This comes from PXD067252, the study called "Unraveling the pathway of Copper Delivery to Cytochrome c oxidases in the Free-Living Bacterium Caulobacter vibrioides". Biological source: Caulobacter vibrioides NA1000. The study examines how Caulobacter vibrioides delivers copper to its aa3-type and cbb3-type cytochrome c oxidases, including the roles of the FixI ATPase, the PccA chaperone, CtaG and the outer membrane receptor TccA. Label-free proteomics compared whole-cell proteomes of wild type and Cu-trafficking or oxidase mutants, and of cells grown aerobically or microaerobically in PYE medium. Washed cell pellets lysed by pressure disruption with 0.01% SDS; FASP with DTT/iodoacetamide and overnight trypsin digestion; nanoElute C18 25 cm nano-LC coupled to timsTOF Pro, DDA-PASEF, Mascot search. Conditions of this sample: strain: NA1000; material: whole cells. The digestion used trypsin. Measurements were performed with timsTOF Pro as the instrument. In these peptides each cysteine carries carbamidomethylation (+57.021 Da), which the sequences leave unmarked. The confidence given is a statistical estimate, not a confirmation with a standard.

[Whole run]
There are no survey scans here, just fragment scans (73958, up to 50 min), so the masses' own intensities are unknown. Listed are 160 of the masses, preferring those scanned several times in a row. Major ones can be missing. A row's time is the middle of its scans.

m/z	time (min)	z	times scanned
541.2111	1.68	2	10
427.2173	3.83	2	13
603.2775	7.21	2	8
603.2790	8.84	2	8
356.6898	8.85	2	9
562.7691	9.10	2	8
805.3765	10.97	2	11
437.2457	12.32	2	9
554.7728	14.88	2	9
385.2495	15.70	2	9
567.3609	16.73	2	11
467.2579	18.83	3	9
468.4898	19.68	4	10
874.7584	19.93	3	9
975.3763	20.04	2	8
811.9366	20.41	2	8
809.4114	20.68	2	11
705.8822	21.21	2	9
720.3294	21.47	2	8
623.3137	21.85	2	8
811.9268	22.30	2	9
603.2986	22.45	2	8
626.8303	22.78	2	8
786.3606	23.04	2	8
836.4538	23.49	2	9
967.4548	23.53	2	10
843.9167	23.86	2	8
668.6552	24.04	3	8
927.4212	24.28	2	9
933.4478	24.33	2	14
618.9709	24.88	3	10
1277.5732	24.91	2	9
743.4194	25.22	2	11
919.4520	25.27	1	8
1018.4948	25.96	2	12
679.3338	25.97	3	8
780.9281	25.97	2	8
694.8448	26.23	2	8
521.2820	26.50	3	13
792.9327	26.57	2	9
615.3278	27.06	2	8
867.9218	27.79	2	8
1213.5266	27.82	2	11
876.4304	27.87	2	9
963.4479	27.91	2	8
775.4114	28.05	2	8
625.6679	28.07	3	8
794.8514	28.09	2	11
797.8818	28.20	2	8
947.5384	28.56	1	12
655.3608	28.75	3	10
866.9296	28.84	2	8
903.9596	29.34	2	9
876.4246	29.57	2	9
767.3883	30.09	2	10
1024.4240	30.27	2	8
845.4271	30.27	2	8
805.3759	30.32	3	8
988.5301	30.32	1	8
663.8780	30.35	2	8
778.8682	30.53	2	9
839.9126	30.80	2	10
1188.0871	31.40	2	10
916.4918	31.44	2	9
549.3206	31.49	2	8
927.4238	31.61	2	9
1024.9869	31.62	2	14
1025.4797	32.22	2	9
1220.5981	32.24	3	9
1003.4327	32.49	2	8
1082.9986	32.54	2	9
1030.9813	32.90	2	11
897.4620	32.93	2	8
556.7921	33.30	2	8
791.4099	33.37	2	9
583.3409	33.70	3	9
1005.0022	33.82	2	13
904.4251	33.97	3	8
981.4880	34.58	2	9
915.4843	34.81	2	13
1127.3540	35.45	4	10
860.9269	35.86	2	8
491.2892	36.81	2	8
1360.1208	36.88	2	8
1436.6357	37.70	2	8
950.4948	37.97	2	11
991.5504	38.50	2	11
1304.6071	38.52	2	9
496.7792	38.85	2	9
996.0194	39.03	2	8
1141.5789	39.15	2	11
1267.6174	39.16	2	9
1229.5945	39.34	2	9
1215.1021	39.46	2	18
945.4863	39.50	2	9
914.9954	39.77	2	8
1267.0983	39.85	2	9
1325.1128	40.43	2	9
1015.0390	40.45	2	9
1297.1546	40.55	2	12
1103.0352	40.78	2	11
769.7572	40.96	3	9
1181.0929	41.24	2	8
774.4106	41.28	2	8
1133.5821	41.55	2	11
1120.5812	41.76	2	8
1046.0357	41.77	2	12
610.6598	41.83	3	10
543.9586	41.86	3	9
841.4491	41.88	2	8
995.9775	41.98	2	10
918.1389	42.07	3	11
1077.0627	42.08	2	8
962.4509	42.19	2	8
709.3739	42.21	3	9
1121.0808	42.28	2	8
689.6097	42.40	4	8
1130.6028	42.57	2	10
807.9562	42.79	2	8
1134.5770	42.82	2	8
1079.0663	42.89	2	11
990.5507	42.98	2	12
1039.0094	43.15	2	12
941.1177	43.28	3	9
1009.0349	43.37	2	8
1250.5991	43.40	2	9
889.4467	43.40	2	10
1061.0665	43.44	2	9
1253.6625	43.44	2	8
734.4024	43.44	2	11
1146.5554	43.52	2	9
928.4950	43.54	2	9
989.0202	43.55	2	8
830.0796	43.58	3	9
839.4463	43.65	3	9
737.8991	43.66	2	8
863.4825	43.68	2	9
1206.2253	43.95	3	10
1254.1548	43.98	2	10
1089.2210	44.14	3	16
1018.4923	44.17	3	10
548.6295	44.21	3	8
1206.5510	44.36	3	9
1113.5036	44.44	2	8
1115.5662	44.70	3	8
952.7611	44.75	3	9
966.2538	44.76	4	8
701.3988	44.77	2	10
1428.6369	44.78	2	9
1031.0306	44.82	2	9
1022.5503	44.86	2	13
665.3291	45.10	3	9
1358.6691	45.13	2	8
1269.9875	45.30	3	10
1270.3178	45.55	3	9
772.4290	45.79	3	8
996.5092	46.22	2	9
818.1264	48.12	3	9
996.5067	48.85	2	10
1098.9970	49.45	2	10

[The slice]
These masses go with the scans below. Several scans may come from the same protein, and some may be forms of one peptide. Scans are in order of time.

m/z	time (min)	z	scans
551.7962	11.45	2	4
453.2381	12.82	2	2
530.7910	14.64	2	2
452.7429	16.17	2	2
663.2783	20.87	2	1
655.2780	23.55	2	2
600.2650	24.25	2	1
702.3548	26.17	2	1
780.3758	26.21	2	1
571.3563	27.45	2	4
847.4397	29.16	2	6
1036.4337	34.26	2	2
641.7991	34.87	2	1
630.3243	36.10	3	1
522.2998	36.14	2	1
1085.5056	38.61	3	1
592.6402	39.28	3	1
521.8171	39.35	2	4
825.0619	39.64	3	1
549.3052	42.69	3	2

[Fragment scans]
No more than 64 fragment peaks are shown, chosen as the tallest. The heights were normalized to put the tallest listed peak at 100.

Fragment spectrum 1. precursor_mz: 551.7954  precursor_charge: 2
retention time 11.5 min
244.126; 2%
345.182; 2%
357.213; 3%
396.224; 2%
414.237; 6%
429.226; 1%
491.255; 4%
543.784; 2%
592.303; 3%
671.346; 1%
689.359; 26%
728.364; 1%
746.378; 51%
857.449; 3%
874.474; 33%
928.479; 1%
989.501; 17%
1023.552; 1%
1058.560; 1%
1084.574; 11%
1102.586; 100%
Sequences that fit:
* LDKGPTSQTR (99%)
Source protein: DNA 3'-5' helicase (uvrD, A0A0H3C7U0)
Identified fragments:
y4: 491.255
y5: 592.303
y6: 689.359
y6²⁺: 345.182
y7: 746.378
y8: 874.474
y9: 989.501
b3: 357.213
b4: 414.237
b9: 928.479
y6-H2O: 671.346
y7-H2O: 728.364
y8-NH3: 857.449
y8-NH3²⁺: 429.226
b4-H2O: 396.224
parent: 1102.586

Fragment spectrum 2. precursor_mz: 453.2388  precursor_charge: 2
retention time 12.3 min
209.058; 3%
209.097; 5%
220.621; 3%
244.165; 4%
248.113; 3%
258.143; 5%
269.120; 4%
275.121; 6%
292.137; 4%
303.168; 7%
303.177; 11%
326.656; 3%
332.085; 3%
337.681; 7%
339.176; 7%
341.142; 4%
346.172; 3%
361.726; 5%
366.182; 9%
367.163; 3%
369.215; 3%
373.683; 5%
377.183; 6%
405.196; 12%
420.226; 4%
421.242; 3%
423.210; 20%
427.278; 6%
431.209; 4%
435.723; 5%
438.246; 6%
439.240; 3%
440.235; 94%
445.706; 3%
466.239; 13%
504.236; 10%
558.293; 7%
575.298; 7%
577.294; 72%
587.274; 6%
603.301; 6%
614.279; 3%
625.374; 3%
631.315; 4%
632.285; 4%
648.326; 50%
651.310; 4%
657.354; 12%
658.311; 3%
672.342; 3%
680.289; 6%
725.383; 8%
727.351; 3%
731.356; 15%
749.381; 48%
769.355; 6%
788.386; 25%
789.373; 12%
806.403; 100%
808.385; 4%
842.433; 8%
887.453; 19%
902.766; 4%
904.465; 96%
Sequences that fit:
* VGTAHHQR (99%)
Source protein: DNA 3'-5' helicase (uvrD, A0A0H3C7U0)
Identified fragments:
y2: 303.177
y3: 440.235
y4: 577.294
y5: 648.326
y6: 749.381
y7: 806.403
b3: 258.143
b5: 466.239
b6: 603.301
b7: 731.356
b7²⁺: 366.182
y3-NH3: 423.210
y7-H2O: 788.386
y7-NH3: 789.373
a5: 438.246

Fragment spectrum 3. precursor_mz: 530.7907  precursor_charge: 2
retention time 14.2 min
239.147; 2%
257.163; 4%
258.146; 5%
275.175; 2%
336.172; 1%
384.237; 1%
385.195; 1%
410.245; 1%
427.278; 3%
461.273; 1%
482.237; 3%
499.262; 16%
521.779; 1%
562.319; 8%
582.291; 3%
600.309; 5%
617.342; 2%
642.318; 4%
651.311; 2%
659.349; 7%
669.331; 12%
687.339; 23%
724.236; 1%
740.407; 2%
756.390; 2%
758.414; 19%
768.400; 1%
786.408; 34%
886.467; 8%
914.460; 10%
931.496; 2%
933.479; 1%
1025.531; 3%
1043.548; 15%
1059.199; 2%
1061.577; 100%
Sequences that fit:
* RGIGDTSVQK (99%)
Source protein: DNA 3'-5' helicase (uvrD, A0A0H3C7U0)
Identified fragments:
y2: 275.175
y4: 461.273
y5: 562.319
b4: 384.237
b5: 499.262
b6: 600.309
b7: 687.339
b8: 786.408
b9: 914.460
y2-H2O: 257.163
y2-NH3: 258.146
y9-H2O: 886.467
b5-NH3: 482.237
b6-H2O: 582.291
b7-H2O: 669.331
b8-H2O: 768.400
b8-NH3²⁺: 385.195
a7: 659.349
a8: 758.414
parent-H2O²⁺: 521.779

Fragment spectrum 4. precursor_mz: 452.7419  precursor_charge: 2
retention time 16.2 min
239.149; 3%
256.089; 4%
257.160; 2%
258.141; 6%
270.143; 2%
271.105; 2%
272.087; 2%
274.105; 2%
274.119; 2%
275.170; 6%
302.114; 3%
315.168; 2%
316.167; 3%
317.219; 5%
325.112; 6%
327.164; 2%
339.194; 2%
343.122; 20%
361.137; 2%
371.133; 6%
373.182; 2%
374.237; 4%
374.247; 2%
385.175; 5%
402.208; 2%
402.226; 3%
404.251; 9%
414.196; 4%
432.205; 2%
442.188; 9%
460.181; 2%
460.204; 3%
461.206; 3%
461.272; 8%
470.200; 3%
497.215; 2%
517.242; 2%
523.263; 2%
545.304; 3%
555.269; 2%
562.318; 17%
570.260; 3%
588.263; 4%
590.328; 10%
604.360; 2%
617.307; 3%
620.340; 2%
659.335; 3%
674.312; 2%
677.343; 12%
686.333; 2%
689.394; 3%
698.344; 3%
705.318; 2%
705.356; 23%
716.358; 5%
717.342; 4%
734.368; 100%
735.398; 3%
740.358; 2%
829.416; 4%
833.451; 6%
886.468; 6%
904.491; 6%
Against scan 3, this peptide measures about 156.10 Da lighter. Recurring here: that scan's y2, y4 and y5.
Sequences that fit:
* GIGDTSVQK (99%)
Source protein: DNA 3'-5' helicase (uvrD, A0A0H3C7U0)
Identified fragments:
y2: 275.170
y3: 374.237
y4: 461.272
y5: 562.318
y6: 677.343
y7: 734.368
y2-H2O: 257.160
y2-NH3: 258.141
y6-H2O: 659.335
y7-H2O: 716.358
y7-NH3: 717.342
b8-H2O: 740.358
int(GDT): 274.105

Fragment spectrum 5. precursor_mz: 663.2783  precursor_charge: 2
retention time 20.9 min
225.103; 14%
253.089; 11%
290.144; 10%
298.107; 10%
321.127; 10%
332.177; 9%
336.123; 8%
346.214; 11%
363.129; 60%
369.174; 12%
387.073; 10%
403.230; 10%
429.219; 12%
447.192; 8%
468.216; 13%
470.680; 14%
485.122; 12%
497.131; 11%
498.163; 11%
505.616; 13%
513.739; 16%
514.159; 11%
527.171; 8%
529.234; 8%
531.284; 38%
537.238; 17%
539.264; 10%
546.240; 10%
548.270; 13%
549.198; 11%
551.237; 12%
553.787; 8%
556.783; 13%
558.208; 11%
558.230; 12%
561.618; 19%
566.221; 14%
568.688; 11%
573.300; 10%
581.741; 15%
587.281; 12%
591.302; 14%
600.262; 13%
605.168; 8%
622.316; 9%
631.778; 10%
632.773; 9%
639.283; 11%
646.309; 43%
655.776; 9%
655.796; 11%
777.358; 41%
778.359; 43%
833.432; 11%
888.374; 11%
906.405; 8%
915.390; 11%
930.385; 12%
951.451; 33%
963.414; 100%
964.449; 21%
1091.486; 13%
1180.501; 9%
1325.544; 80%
Sequences that fit:
* M(+15.99)SQGEMDAGLDR (99%)
Source protein: L-serine dehydratase (CCNA_03206, A0A0H3CB11)
Identified fragments:
y2: 290.144
y3: 403.230
y5: 531.284
y6: 646.309
y7: 777.358
y8: 906.405
y9: 963.414
y10: 1091.486
y10²⁺: 546.240
b3: 363.129
b5: 549.198
y8-H2O: 888.374
y10-H2O²⁺: 537.238
parent: 1325.544

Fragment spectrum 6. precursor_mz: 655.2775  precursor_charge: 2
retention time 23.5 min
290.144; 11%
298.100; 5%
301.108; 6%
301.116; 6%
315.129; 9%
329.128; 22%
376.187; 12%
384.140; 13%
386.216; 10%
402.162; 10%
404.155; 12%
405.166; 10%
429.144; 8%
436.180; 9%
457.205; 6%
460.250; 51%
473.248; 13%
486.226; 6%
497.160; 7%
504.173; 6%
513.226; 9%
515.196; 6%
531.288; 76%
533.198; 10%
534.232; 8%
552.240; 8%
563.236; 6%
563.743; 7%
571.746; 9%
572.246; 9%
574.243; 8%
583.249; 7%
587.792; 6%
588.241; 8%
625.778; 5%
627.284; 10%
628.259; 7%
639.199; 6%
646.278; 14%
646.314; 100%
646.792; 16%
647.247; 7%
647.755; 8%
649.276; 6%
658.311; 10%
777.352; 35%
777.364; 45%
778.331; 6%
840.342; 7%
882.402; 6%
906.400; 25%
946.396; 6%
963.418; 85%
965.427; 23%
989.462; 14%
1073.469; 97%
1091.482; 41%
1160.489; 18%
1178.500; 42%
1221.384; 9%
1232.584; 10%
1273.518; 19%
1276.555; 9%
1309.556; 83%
Relative to scan 5, the neutral mass is about 16.00 Da lighter. Recurring here: scan 5's y2, y5, y6, y7, y8, y9 and y10. Shifted by that mass: scan 5's b5 to 533.198.
Sequences that fit:
* MSQGEMDAGLDR (99%)
Source protein: L-serine dehydratase (CCNA_03206, A0A0H3CB11)
Identified fragments:
y2: 290.144
y4: 460.250
y5: 531.288
y6: 646.314
y7: 777.352
y8: 906.400
y9: 963.418
y10: 1091.482
y11: 1178.500
b4: 404.155
b5: 533.198
y9-NH3: 946.396
y10-H2O: 1073.469
y11-H2O: 1160.489
b3-H2O: 329.128
b5-H2O: 515.196
parent-H2O²⁺: 646.278
int(QGE): 315.129
int(SQGE): 402.162

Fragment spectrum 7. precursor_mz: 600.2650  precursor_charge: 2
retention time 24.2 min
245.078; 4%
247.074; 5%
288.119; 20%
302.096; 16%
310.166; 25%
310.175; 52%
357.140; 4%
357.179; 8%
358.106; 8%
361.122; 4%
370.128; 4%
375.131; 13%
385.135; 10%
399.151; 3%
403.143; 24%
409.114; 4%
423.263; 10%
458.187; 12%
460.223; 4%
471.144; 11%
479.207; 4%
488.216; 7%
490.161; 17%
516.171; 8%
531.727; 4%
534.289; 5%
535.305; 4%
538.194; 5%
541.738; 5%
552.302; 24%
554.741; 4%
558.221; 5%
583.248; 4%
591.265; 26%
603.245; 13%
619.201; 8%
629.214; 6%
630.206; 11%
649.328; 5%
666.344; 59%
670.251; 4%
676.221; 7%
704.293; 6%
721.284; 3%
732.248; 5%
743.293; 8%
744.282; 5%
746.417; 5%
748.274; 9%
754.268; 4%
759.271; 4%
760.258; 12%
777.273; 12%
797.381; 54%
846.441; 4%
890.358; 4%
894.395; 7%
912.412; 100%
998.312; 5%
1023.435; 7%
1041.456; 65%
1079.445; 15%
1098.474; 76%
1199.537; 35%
Sequences that fit:
* TGEDMNEIYK (99%)
Source protein: L-serine dehydratase (CCNA_03206, A0A0H3CB11)
Identified fragments:
y2: 310.175
y3: 423.263
y4: 552.302
y5: 666.344
y6: 797.381
y7: 912.412
y8: 1041.456
y9: 1098.474
b3: 288.119
b4: 403.143
b7: 777.273
b8: 890.358
y4-H2O: 534.289
y7-H2O: 894.395
y8-H2O: 1023.435
b4-H2O: 385.135
b5-H2O: 516.171
parent-H2O²⁺: 591.265
int(ED): 245.078
int(DM): 247.074
int(GED): 302.096
int(NEI): 357.179
int(MNE): 375.131
int(MNEI): 488.216
int(EDMN): 490.161

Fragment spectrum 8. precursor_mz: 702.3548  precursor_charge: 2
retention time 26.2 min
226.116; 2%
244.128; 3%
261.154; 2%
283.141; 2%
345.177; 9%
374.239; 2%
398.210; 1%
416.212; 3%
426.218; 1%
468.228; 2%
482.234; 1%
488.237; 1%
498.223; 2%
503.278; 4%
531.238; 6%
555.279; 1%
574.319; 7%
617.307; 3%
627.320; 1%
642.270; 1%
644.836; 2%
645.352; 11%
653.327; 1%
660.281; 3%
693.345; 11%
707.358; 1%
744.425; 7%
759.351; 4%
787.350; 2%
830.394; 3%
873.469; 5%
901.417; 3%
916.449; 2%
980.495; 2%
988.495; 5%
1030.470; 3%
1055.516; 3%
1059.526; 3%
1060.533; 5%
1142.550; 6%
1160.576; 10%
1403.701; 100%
Sequences that fit:
* DKTADEVAAELNK (99%)
Source protein: Cation/multidrug efflux pump, AcrB family (acrB3, A0A0H3C7I8)
Identified fragments:
y2: 261.154
y3: 374.239
y4: 503.278
y5: 574.319
y6: 645.352
y7: 744.425
y8: 873.469
y9: 988.495
y10: 1059.526
y11: 1160.576
y12²⁺: 644.836
b2: 244.128
b3: 345.177
b4: 416.212
b5: 531.238
b6: 660.281
b7: 759.351
b8: 830.394
b9: 901.417
b10: 1030.470
y11-H2O: 1142.550
b2-H2O: 226.116
b4-H2O: 398.210
b6-H2O: 642.270
parent-H2O²⁺: 693.345
parent: 1403.701

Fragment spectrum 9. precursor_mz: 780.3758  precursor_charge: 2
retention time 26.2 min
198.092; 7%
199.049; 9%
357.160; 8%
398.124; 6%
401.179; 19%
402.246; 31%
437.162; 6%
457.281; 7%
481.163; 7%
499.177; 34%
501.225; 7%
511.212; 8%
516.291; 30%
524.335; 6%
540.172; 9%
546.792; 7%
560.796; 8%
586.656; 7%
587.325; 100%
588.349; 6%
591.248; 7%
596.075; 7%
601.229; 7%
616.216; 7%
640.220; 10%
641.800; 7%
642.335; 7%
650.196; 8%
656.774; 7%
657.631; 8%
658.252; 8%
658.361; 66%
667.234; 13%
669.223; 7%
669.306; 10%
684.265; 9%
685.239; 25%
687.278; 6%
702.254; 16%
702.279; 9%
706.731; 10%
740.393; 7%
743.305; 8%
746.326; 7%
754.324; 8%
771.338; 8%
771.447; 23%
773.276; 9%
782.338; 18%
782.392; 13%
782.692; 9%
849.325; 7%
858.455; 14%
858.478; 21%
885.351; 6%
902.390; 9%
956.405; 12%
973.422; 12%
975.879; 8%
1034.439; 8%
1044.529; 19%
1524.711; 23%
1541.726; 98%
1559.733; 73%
Sequences that fit:
* QSANDGESLAANLNR (99%)
Source protein: Uncharacterized protein (CCNA_02381, A0A0H3C8X8)
Identified fragments:
y3: 402.246
y4: 516.291
y5: 587.325
y6: 658.361
y7: 771.447
y8: 858.478
y10: 1044.529
b4: 401.179
b7: 702.279
b9: 902.390
b10: 973.422
b5-NH3: 499.177
b7-H2O: 684.265
b7-NH3: 685.239
b9-NH3: 885.351
b10-NH3: 956.405
parent: 1559.733

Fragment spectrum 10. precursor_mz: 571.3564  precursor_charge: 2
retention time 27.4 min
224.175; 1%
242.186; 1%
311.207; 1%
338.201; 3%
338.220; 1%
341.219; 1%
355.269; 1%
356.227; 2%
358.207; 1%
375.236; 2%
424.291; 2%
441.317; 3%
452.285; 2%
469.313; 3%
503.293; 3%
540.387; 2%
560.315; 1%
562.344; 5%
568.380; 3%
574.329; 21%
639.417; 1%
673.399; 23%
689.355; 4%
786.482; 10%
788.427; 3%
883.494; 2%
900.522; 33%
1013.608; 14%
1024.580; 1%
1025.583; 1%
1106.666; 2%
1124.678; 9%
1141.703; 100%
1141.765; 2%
Sequences that fit:
* KLNLVAQSIR (99%)
Source protein: Large ribosomal subunit protein uL22 (rplV, Q9A8U8)
Identified fragments:
y3: 375.236
y4: 503.293
y5: 574.329
y6: 673.399
y7: 786.482
y8: 900.522
y9: 1013.608
b2: 242.186
b3: 356.227
b4: 469.313
b5: 568.380
b6: 639.417
y3-NH3: 358.207
y8-NH3: 883.494
b2-H2O: 224.175
b3-H2O: 338.220
b4-NH3: 452.285
b6-H2O²⁺: 311.207
a4: 441.317
a5: 540.387
parent-H2O²⁺: 562.344
parent: 1141.703
int(LNL): 341.219

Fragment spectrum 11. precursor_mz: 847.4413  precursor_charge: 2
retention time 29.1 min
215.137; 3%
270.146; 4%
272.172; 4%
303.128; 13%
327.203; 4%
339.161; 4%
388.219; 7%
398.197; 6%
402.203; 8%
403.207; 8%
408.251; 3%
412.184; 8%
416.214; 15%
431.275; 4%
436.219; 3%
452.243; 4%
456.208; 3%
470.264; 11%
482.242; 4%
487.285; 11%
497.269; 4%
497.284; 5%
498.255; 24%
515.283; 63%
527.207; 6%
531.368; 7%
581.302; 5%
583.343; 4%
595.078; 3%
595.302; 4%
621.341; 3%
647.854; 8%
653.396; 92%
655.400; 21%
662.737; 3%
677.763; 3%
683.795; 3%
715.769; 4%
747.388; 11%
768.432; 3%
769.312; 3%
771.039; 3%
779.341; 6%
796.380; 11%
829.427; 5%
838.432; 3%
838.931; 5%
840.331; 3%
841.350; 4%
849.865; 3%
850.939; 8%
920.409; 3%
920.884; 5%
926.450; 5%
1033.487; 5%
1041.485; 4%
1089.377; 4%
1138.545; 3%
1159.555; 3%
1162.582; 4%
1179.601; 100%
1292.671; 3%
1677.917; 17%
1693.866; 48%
Sequences that fit:
* VTSNLPDQADPPQIAK (90%)
Source protein: Cation/multidrug efflux pump, AcrB family (acrB3, A0A0H3C7I8)
Identified fragments:
y6: 653.396
y7: 768.432
y11: 1179.601
y12: 1292.671
y14²⁺: 747.388
b4: 402.203
b5: 515.283
b9: 926.450
b10: 1041.485
b11: 1138.545
y11-NH3: 1162.582
y11-H2O²⁺: 581.302
b3-H2O: 270.146
b5-H2O: 497.269
b5-NH3: 498.255
b6-NH3: 595.302
a5: 487.285
parent-H2O²⁺: 838.432
parent-NH3²⁺: 838.931
parent: 1693.866
int(TSN): 303.128
int(PDQA): 412.184
int(TSNL): 416.214
int(PDQAD): 527.207

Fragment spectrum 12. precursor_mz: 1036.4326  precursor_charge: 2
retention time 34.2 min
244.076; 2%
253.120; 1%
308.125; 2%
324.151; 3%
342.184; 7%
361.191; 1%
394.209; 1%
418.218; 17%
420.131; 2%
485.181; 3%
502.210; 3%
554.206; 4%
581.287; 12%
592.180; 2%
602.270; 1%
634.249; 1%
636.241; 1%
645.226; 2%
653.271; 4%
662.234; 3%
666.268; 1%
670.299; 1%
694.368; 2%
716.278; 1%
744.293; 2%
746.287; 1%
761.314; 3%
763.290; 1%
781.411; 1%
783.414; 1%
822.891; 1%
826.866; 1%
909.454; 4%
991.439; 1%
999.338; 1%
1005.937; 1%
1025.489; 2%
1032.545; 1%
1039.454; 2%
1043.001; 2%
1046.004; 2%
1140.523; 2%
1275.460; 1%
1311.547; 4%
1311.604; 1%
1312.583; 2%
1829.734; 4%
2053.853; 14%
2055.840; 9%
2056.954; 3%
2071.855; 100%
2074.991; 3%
Sequences that fit:
* QNVCCVGDDDQSIYGWR (99%)
Source protein: DNA 3'-5' helicase (uvrD, A0A0H3C7U0)
Identified fragments:
y3: 418.218
y4: 581.287
y5: 694.368
y6: 781.411
y7: 909.454
y11: 1311.547
y15: 1829.734
b4: 502.210
b5: 662.234
b6: 761.314
b4-NH3: 485.181
b6-NH3: 744.293
parent: 2071.855

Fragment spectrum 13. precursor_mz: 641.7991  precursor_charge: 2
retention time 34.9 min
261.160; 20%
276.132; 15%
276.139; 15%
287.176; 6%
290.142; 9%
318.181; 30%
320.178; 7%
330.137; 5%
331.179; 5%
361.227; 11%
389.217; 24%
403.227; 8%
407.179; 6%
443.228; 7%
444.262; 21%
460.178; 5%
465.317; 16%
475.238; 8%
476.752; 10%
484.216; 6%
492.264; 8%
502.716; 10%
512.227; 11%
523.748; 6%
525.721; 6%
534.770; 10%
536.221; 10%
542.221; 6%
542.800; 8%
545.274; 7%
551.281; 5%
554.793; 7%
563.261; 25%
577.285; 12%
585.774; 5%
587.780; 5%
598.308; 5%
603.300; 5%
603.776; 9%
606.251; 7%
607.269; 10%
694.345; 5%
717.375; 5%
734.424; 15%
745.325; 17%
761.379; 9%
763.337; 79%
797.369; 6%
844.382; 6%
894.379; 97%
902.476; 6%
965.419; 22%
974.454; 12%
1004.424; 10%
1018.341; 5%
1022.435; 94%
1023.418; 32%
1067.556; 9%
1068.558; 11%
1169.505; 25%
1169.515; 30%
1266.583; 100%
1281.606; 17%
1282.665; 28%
Sequences that fit:
* IFGAMEACIDR (99%)
Source protein: L-serine dehydratase (CCNA_03206, A0A0H3CB11)
Identified fragments:
y2: 290.142
y3: 403.227
y4: 563.261
y6: 763.337
y7: 894.379
y8: 965.419
y9: 1022.435
y10: 1169.505
b2: 261.160
b3: 318.181
b4: 389.217
y6-H2O: 745.325
y9-H2O: 1004.424
y9-H2O²⁺: 502.716
int(FGA): 276.132

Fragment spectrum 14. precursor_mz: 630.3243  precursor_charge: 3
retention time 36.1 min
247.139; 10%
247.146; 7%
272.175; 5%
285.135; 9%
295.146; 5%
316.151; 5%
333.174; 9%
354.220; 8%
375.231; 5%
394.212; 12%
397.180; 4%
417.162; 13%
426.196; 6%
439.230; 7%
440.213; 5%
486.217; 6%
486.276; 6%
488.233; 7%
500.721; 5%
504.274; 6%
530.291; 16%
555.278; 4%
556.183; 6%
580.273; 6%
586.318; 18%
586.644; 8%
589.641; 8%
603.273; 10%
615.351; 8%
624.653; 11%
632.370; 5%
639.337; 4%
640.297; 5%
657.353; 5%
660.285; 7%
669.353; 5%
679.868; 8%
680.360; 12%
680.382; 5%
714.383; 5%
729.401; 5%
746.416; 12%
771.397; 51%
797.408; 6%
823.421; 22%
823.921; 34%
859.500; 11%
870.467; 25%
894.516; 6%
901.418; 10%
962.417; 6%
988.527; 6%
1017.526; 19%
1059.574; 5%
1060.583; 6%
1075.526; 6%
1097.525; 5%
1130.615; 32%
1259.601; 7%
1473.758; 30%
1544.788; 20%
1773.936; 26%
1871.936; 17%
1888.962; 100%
Relative to scan 8, the neutral mass is about 485.26 Da heavier. Shared peaks include scan 8's b6 and b9. Shifted by that mass: scan 8's y2 to 746.416 (y6 here), y3 to 859.500 (y7 here), y4 to 988.527 (y8 here), y5 to 1059.574 (y9 here), y6 to 1130.615 (y10 here).
Sequences that fit:
* DKTADEVAAELNKELSR (99%)
Source protein: Cation/multidrug efflux pump, AcrB family (acrB3, A0A0H3C7I8)
Identified fragments:
y3: 375.231
y4: 504.274
y5: 632.370
y6: 746.416
y7: 859.500
y8: 988.527
y9: 1059.574
y9²⁺: 530.291
y10: 1130.615
y11²⁺: 615.351
y12²⁺: 679.868
y13: 1473.758
y14: 1544.788
y15²⁺: 823.421
y16: 1773.936
b6: 660.285
b9: 901.418
y4-H2O: 486.276
y6-NH3: 729.401
parent-NH3³⁺: 624.653
parent: 1888.962
int(TADE): 417.162
y15²⁺ 13C: 823.921
y9 13C: 1060.583

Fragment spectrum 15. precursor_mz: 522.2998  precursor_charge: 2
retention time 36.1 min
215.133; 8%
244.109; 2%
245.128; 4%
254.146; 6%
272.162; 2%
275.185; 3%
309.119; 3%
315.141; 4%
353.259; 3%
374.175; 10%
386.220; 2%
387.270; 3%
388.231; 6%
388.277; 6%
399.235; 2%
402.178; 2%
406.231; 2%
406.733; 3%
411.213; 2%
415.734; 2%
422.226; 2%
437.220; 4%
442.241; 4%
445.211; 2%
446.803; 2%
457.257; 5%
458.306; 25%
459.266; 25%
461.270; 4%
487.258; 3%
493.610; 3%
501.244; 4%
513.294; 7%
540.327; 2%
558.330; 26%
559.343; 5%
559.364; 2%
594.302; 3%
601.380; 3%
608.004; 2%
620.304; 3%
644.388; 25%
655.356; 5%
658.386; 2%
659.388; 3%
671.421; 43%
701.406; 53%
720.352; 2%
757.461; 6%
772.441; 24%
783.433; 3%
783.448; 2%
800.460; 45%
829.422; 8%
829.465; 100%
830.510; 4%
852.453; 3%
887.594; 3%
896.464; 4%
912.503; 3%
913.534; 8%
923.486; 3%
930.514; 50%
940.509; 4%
Sequences that fit:
* LTGAGWALVR (90%)
Source protein: 2-polyprenylphenol 6-hydroxylase accessory protein UbiB (ubiB, A0A0H3CCL8)
Identified fragments:
y3: 387.270
y4: 458.306
y5: 644.388
y6: 701.406
y7: 772.441
y8: 829.465
y9: 930.514
b3: 272.162
y9-H2O: 912.503
b3-H2O: 254.146
parent-H2O²⁺: 513.294
int(GW): 244.109
int(AGW): 315.141
Probable second peptide in the scan: MLELVANVR [z=2] - b3 374.175, y3 388.231, y4 459.266, b4 487.258, y5 558.330, y6 671.421, y7 800.460

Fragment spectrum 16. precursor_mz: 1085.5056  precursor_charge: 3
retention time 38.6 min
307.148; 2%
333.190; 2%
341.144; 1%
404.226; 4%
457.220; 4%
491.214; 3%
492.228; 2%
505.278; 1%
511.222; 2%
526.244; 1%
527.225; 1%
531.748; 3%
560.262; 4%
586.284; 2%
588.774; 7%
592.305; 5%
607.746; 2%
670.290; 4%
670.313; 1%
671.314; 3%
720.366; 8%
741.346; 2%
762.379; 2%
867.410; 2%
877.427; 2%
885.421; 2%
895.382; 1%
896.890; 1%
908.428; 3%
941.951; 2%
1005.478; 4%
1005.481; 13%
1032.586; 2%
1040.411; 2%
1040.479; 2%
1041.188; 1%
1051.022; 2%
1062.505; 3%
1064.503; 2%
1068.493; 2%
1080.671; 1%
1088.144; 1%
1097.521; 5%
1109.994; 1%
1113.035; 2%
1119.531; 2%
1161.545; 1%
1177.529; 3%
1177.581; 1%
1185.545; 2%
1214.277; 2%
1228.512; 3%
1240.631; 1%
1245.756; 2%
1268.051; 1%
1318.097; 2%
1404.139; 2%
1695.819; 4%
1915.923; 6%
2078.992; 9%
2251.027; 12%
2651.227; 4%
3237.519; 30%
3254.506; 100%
Sequences that fit:
* FVDELPIAHVDAASETGYYGGGPGMQSTAASR (99%)
Source protein: DNA 3'-5' helicase (uvrD, A0A0H3C7U0)
Identified fragments:
y3: 333.190
y4: 404.226
y5: 505.278
y6: 592.305
y7: 720.366
y9: 908.428
y10: 1005.478
y11: 1062.505
y11²⁺: 531.748
y12: 1119.531
y12²⁺: 560.262
y13²⁺: 588.774
y14²⁺: 670.313
y18²⁺: 895.382
y24²⁺: 1185.545
y27: 2651.227
b4: 491.214
b16: 1695.819
b18: 1915.923
b19: 2078.992
b20²⁺: 1068.493
b5-H2O: 586.284
parent: 3254.506

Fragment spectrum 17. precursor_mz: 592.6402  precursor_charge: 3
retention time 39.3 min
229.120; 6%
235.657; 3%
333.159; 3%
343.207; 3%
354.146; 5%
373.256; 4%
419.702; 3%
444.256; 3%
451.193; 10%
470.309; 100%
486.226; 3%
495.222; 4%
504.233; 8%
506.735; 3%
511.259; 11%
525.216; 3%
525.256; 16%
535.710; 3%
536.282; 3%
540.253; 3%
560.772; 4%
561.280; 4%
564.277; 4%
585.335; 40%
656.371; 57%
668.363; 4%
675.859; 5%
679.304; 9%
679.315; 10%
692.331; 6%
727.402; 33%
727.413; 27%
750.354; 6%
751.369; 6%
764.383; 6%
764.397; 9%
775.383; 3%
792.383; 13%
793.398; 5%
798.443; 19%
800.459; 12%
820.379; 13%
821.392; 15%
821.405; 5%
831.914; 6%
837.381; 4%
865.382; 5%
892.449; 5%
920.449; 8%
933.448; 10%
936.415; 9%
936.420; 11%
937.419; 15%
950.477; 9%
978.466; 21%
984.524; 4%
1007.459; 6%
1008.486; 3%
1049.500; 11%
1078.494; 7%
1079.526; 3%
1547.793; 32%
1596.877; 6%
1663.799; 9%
Sequences that fit:
* IDPTHDLWAAADPVVR (99%)
Source protein: 2-polyprenylphenol 6-hydroxylase accessory protein UbiB (ubiB, A0A0H3CCL8)
Identified fragments:
y3: 373.256
y4: 470.309
y4²⁺: 235.657
y5: 585.335
y6: 656.371
y7: 727.413
y8: 798.443
y9: 984.524
y14: 1547.793
y15²⁺: 831.914
b2: 229.120
b5: 564.277
b6: 679.304
b7: 792.383
b8: 978.466
b9: 1049.500
b9²⁺: 525.256
b10²⁺: 560.772
a5: 536.282
a7: 764.397
a8: 950.477
int(DPTH): 451.193
int(PTHDLW): 750.354

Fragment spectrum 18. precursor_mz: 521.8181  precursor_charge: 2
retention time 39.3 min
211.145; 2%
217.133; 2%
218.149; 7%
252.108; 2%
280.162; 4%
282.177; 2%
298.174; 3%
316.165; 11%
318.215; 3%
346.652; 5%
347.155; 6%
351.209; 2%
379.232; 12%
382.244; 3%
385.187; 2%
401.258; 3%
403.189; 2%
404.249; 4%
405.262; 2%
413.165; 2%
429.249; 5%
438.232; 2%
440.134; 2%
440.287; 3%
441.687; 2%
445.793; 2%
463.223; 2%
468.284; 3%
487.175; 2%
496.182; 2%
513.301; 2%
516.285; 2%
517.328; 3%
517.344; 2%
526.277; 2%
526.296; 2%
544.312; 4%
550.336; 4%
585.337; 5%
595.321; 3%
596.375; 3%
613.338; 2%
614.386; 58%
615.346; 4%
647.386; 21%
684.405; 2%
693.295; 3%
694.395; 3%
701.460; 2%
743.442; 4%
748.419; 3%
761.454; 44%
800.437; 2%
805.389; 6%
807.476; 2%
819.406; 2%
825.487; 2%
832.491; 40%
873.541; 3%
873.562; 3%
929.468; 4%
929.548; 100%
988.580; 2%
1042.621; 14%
Sequences that fit:
* LPAFPLSVAK (99%)
Source protein: 2-polyprenylphenol 6-hydroxylase accessory protein UbiB (ubiB, A0A0H3CCL8)
Identified fragments:
y2: 218.149
y4: 404.249
y5: 517.328
y6: 614.386
y7: 761.454
y8: 832.491
y9: 929.548
b2: 211.145
b3: 282.177
b4: 429.249
b5: 526.296
b8: 825.487
y6-H2O: 596.375
y7-H2O: 743.442
b8-H2O: 807.476
parent-NH3²⁺: 513.301
parent: 1042.621
int(PLS): 298.174
int(PAF): 316.165
int(PLSVA): 468.284
int(PAFPLS): 613.338

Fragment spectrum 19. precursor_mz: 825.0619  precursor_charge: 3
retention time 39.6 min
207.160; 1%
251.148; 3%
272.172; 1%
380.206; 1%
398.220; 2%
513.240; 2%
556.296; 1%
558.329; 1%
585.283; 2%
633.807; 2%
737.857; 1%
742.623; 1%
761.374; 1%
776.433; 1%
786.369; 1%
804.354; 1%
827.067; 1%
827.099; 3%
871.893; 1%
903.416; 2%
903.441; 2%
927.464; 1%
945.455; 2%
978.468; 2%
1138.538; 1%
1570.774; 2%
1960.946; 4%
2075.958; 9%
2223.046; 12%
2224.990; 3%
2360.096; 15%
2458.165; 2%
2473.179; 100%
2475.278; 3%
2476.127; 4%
Sequences that fit:
* IHFDAGYVPAHQDMDAFAQALR (90%)
Source protein: 2-polyprenylphenol 6-hydroxylase accessory protein UbiB (ubiB, A0A0H3CCL8)
Identified fragments:
y5: 558.329
y7: 776.433
y14: 1570.774
y17²⁺: 945.455
y18: 1960.946
y19: 2075.958
y20: 2223.046
y21: 2360.096
b2: 251.148
b3: 398.220
b4: 513.240
b7: 804.354
b8: 903.441
b3-H2O: 380.206
b7-H2O: 786.369
parent: 2473.179

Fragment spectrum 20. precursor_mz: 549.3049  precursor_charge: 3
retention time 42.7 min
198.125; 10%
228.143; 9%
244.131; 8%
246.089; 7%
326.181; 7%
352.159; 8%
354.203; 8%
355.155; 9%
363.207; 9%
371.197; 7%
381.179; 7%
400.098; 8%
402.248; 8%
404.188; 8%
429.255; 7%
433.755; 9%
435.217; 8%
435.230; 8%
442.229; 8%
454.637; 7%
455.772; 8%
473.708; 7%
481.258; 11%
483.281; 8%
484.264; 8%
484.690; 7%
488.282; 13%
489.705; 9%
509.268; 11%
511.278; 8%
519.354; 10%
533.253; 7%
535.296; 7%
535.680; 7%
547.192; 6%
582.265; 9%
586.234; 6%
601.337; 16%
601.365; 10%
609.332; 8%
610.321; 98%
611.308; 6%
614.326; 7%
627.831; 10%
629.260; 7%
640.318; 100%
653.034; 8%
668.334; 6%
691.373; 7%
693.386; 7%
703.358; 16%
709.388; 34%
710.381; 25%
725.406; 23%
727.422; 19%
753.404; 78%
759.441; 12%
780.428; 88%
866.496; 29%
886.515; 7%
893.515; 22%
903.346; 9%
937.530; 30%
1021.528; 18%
Sequences that fit:
* ARPWEILAVTFTNK (99%)
Source protein: DNA 3'-5' helicase (uvrD, A0A0H3C7U0)
Identified fragments:
y4: 509.268
y5: 610.321
y6: 709.388
y7: 780.428
y8: 893.515
b2: 228.143
b4: 511.278
b5: 640.318
b6: 753.404
b7: 866.496
b7²⁺: 433.755
b8: 937.530
b12²⁺: 693.386
y2-NH3: 244.131
y6-H2O: 691.373
a4: 483.281

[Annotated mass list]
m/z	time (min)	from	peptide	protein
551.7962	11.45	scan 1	LDKGPTSQTR	uvrD
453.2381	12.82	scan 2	VGTAHHQR	uvrD
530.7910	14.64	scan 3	RGIGDTSVQK	uvrD
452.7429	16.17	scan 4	GIGDTSVQK	uvrD
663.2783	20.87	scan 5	M(+15.99)SQGEMDAGLDR	L-serine dehydratase (A0A0H3CB11)
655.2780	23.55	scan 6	MSQGEMDAGLDR	L-serine dehydratase (A0A0H3CB11)
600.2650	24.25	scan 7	TGEDMNEIYK	L-serine dehydratase (A0A0H3CB11)
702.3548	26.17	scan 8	DKTADEVAAELNK	acrB3
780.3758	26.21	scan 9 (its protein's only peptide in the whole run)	QSANDGESLAANLNR	Uncharacterized protein (A0A0H3C8X8) (rests on one peptide)
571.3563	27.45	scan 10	KLNLVAQSIR	rplV
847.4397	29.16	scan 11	VTSNLPDQADPPQIAK	acrB3
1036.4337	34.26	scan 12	QNVCCVGDDDQSIYGWR	uvrD
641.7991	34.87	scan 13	IFGAMEACIDR	L-serine dehydratase (A0A0H3CB11)
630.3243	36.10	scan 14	DKTADEVAAELNKELSR	acrB3
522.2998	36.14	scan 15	LTGAGWALVR	ubiB
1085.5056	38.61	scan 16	FVDELPIAHVDAASETGYYGGGPGMQSTAASR	uvrD
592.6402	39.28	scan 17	IDPTHDLWAAADPVVR	ubiB
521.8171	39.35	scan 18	LPAFPLSVAK	ubiB
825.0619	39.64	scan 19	IHFDAGYVPAHQDMDAFAQALR	ubiB
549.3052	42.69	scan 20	ARPWEILAVTFTNK	uvrD

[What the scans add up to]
- Scans 1, 2, 3, 4, 12, 16 and 20: 7 peptides of DNA 3'-5' helicase (uvrD, A0A0H3C7U0). These scans cover residues 85-98, 277-293, 452-461, 508-515, 532-541 and 660-691 of its 805 residues.
- Scans 5, 6, 7 and 13: 3 peptides of L-serine dehydratase (CCNA_03206, A0A0H3CB11). These scans cover residues 204-226 and 435-444 of its 462 residues.
- Scans 8, 11 and 14: 3 peptides of Cation/multidrug efflux pump, AcrB family (acrB3, A0A0H3C7I8). These scans cover residues 114-129 and 627-643 of its 1047 residues.
- Scans 15, 17, 18 and 19: 4 peptides of 2-polyprenylphenol 6-hydroxylase accessory protein UbiB (ubiB, A0A0H3CCL8). These scans cover residues 10-19, 100-109, 339-360 and 415-430 of its 502 residues.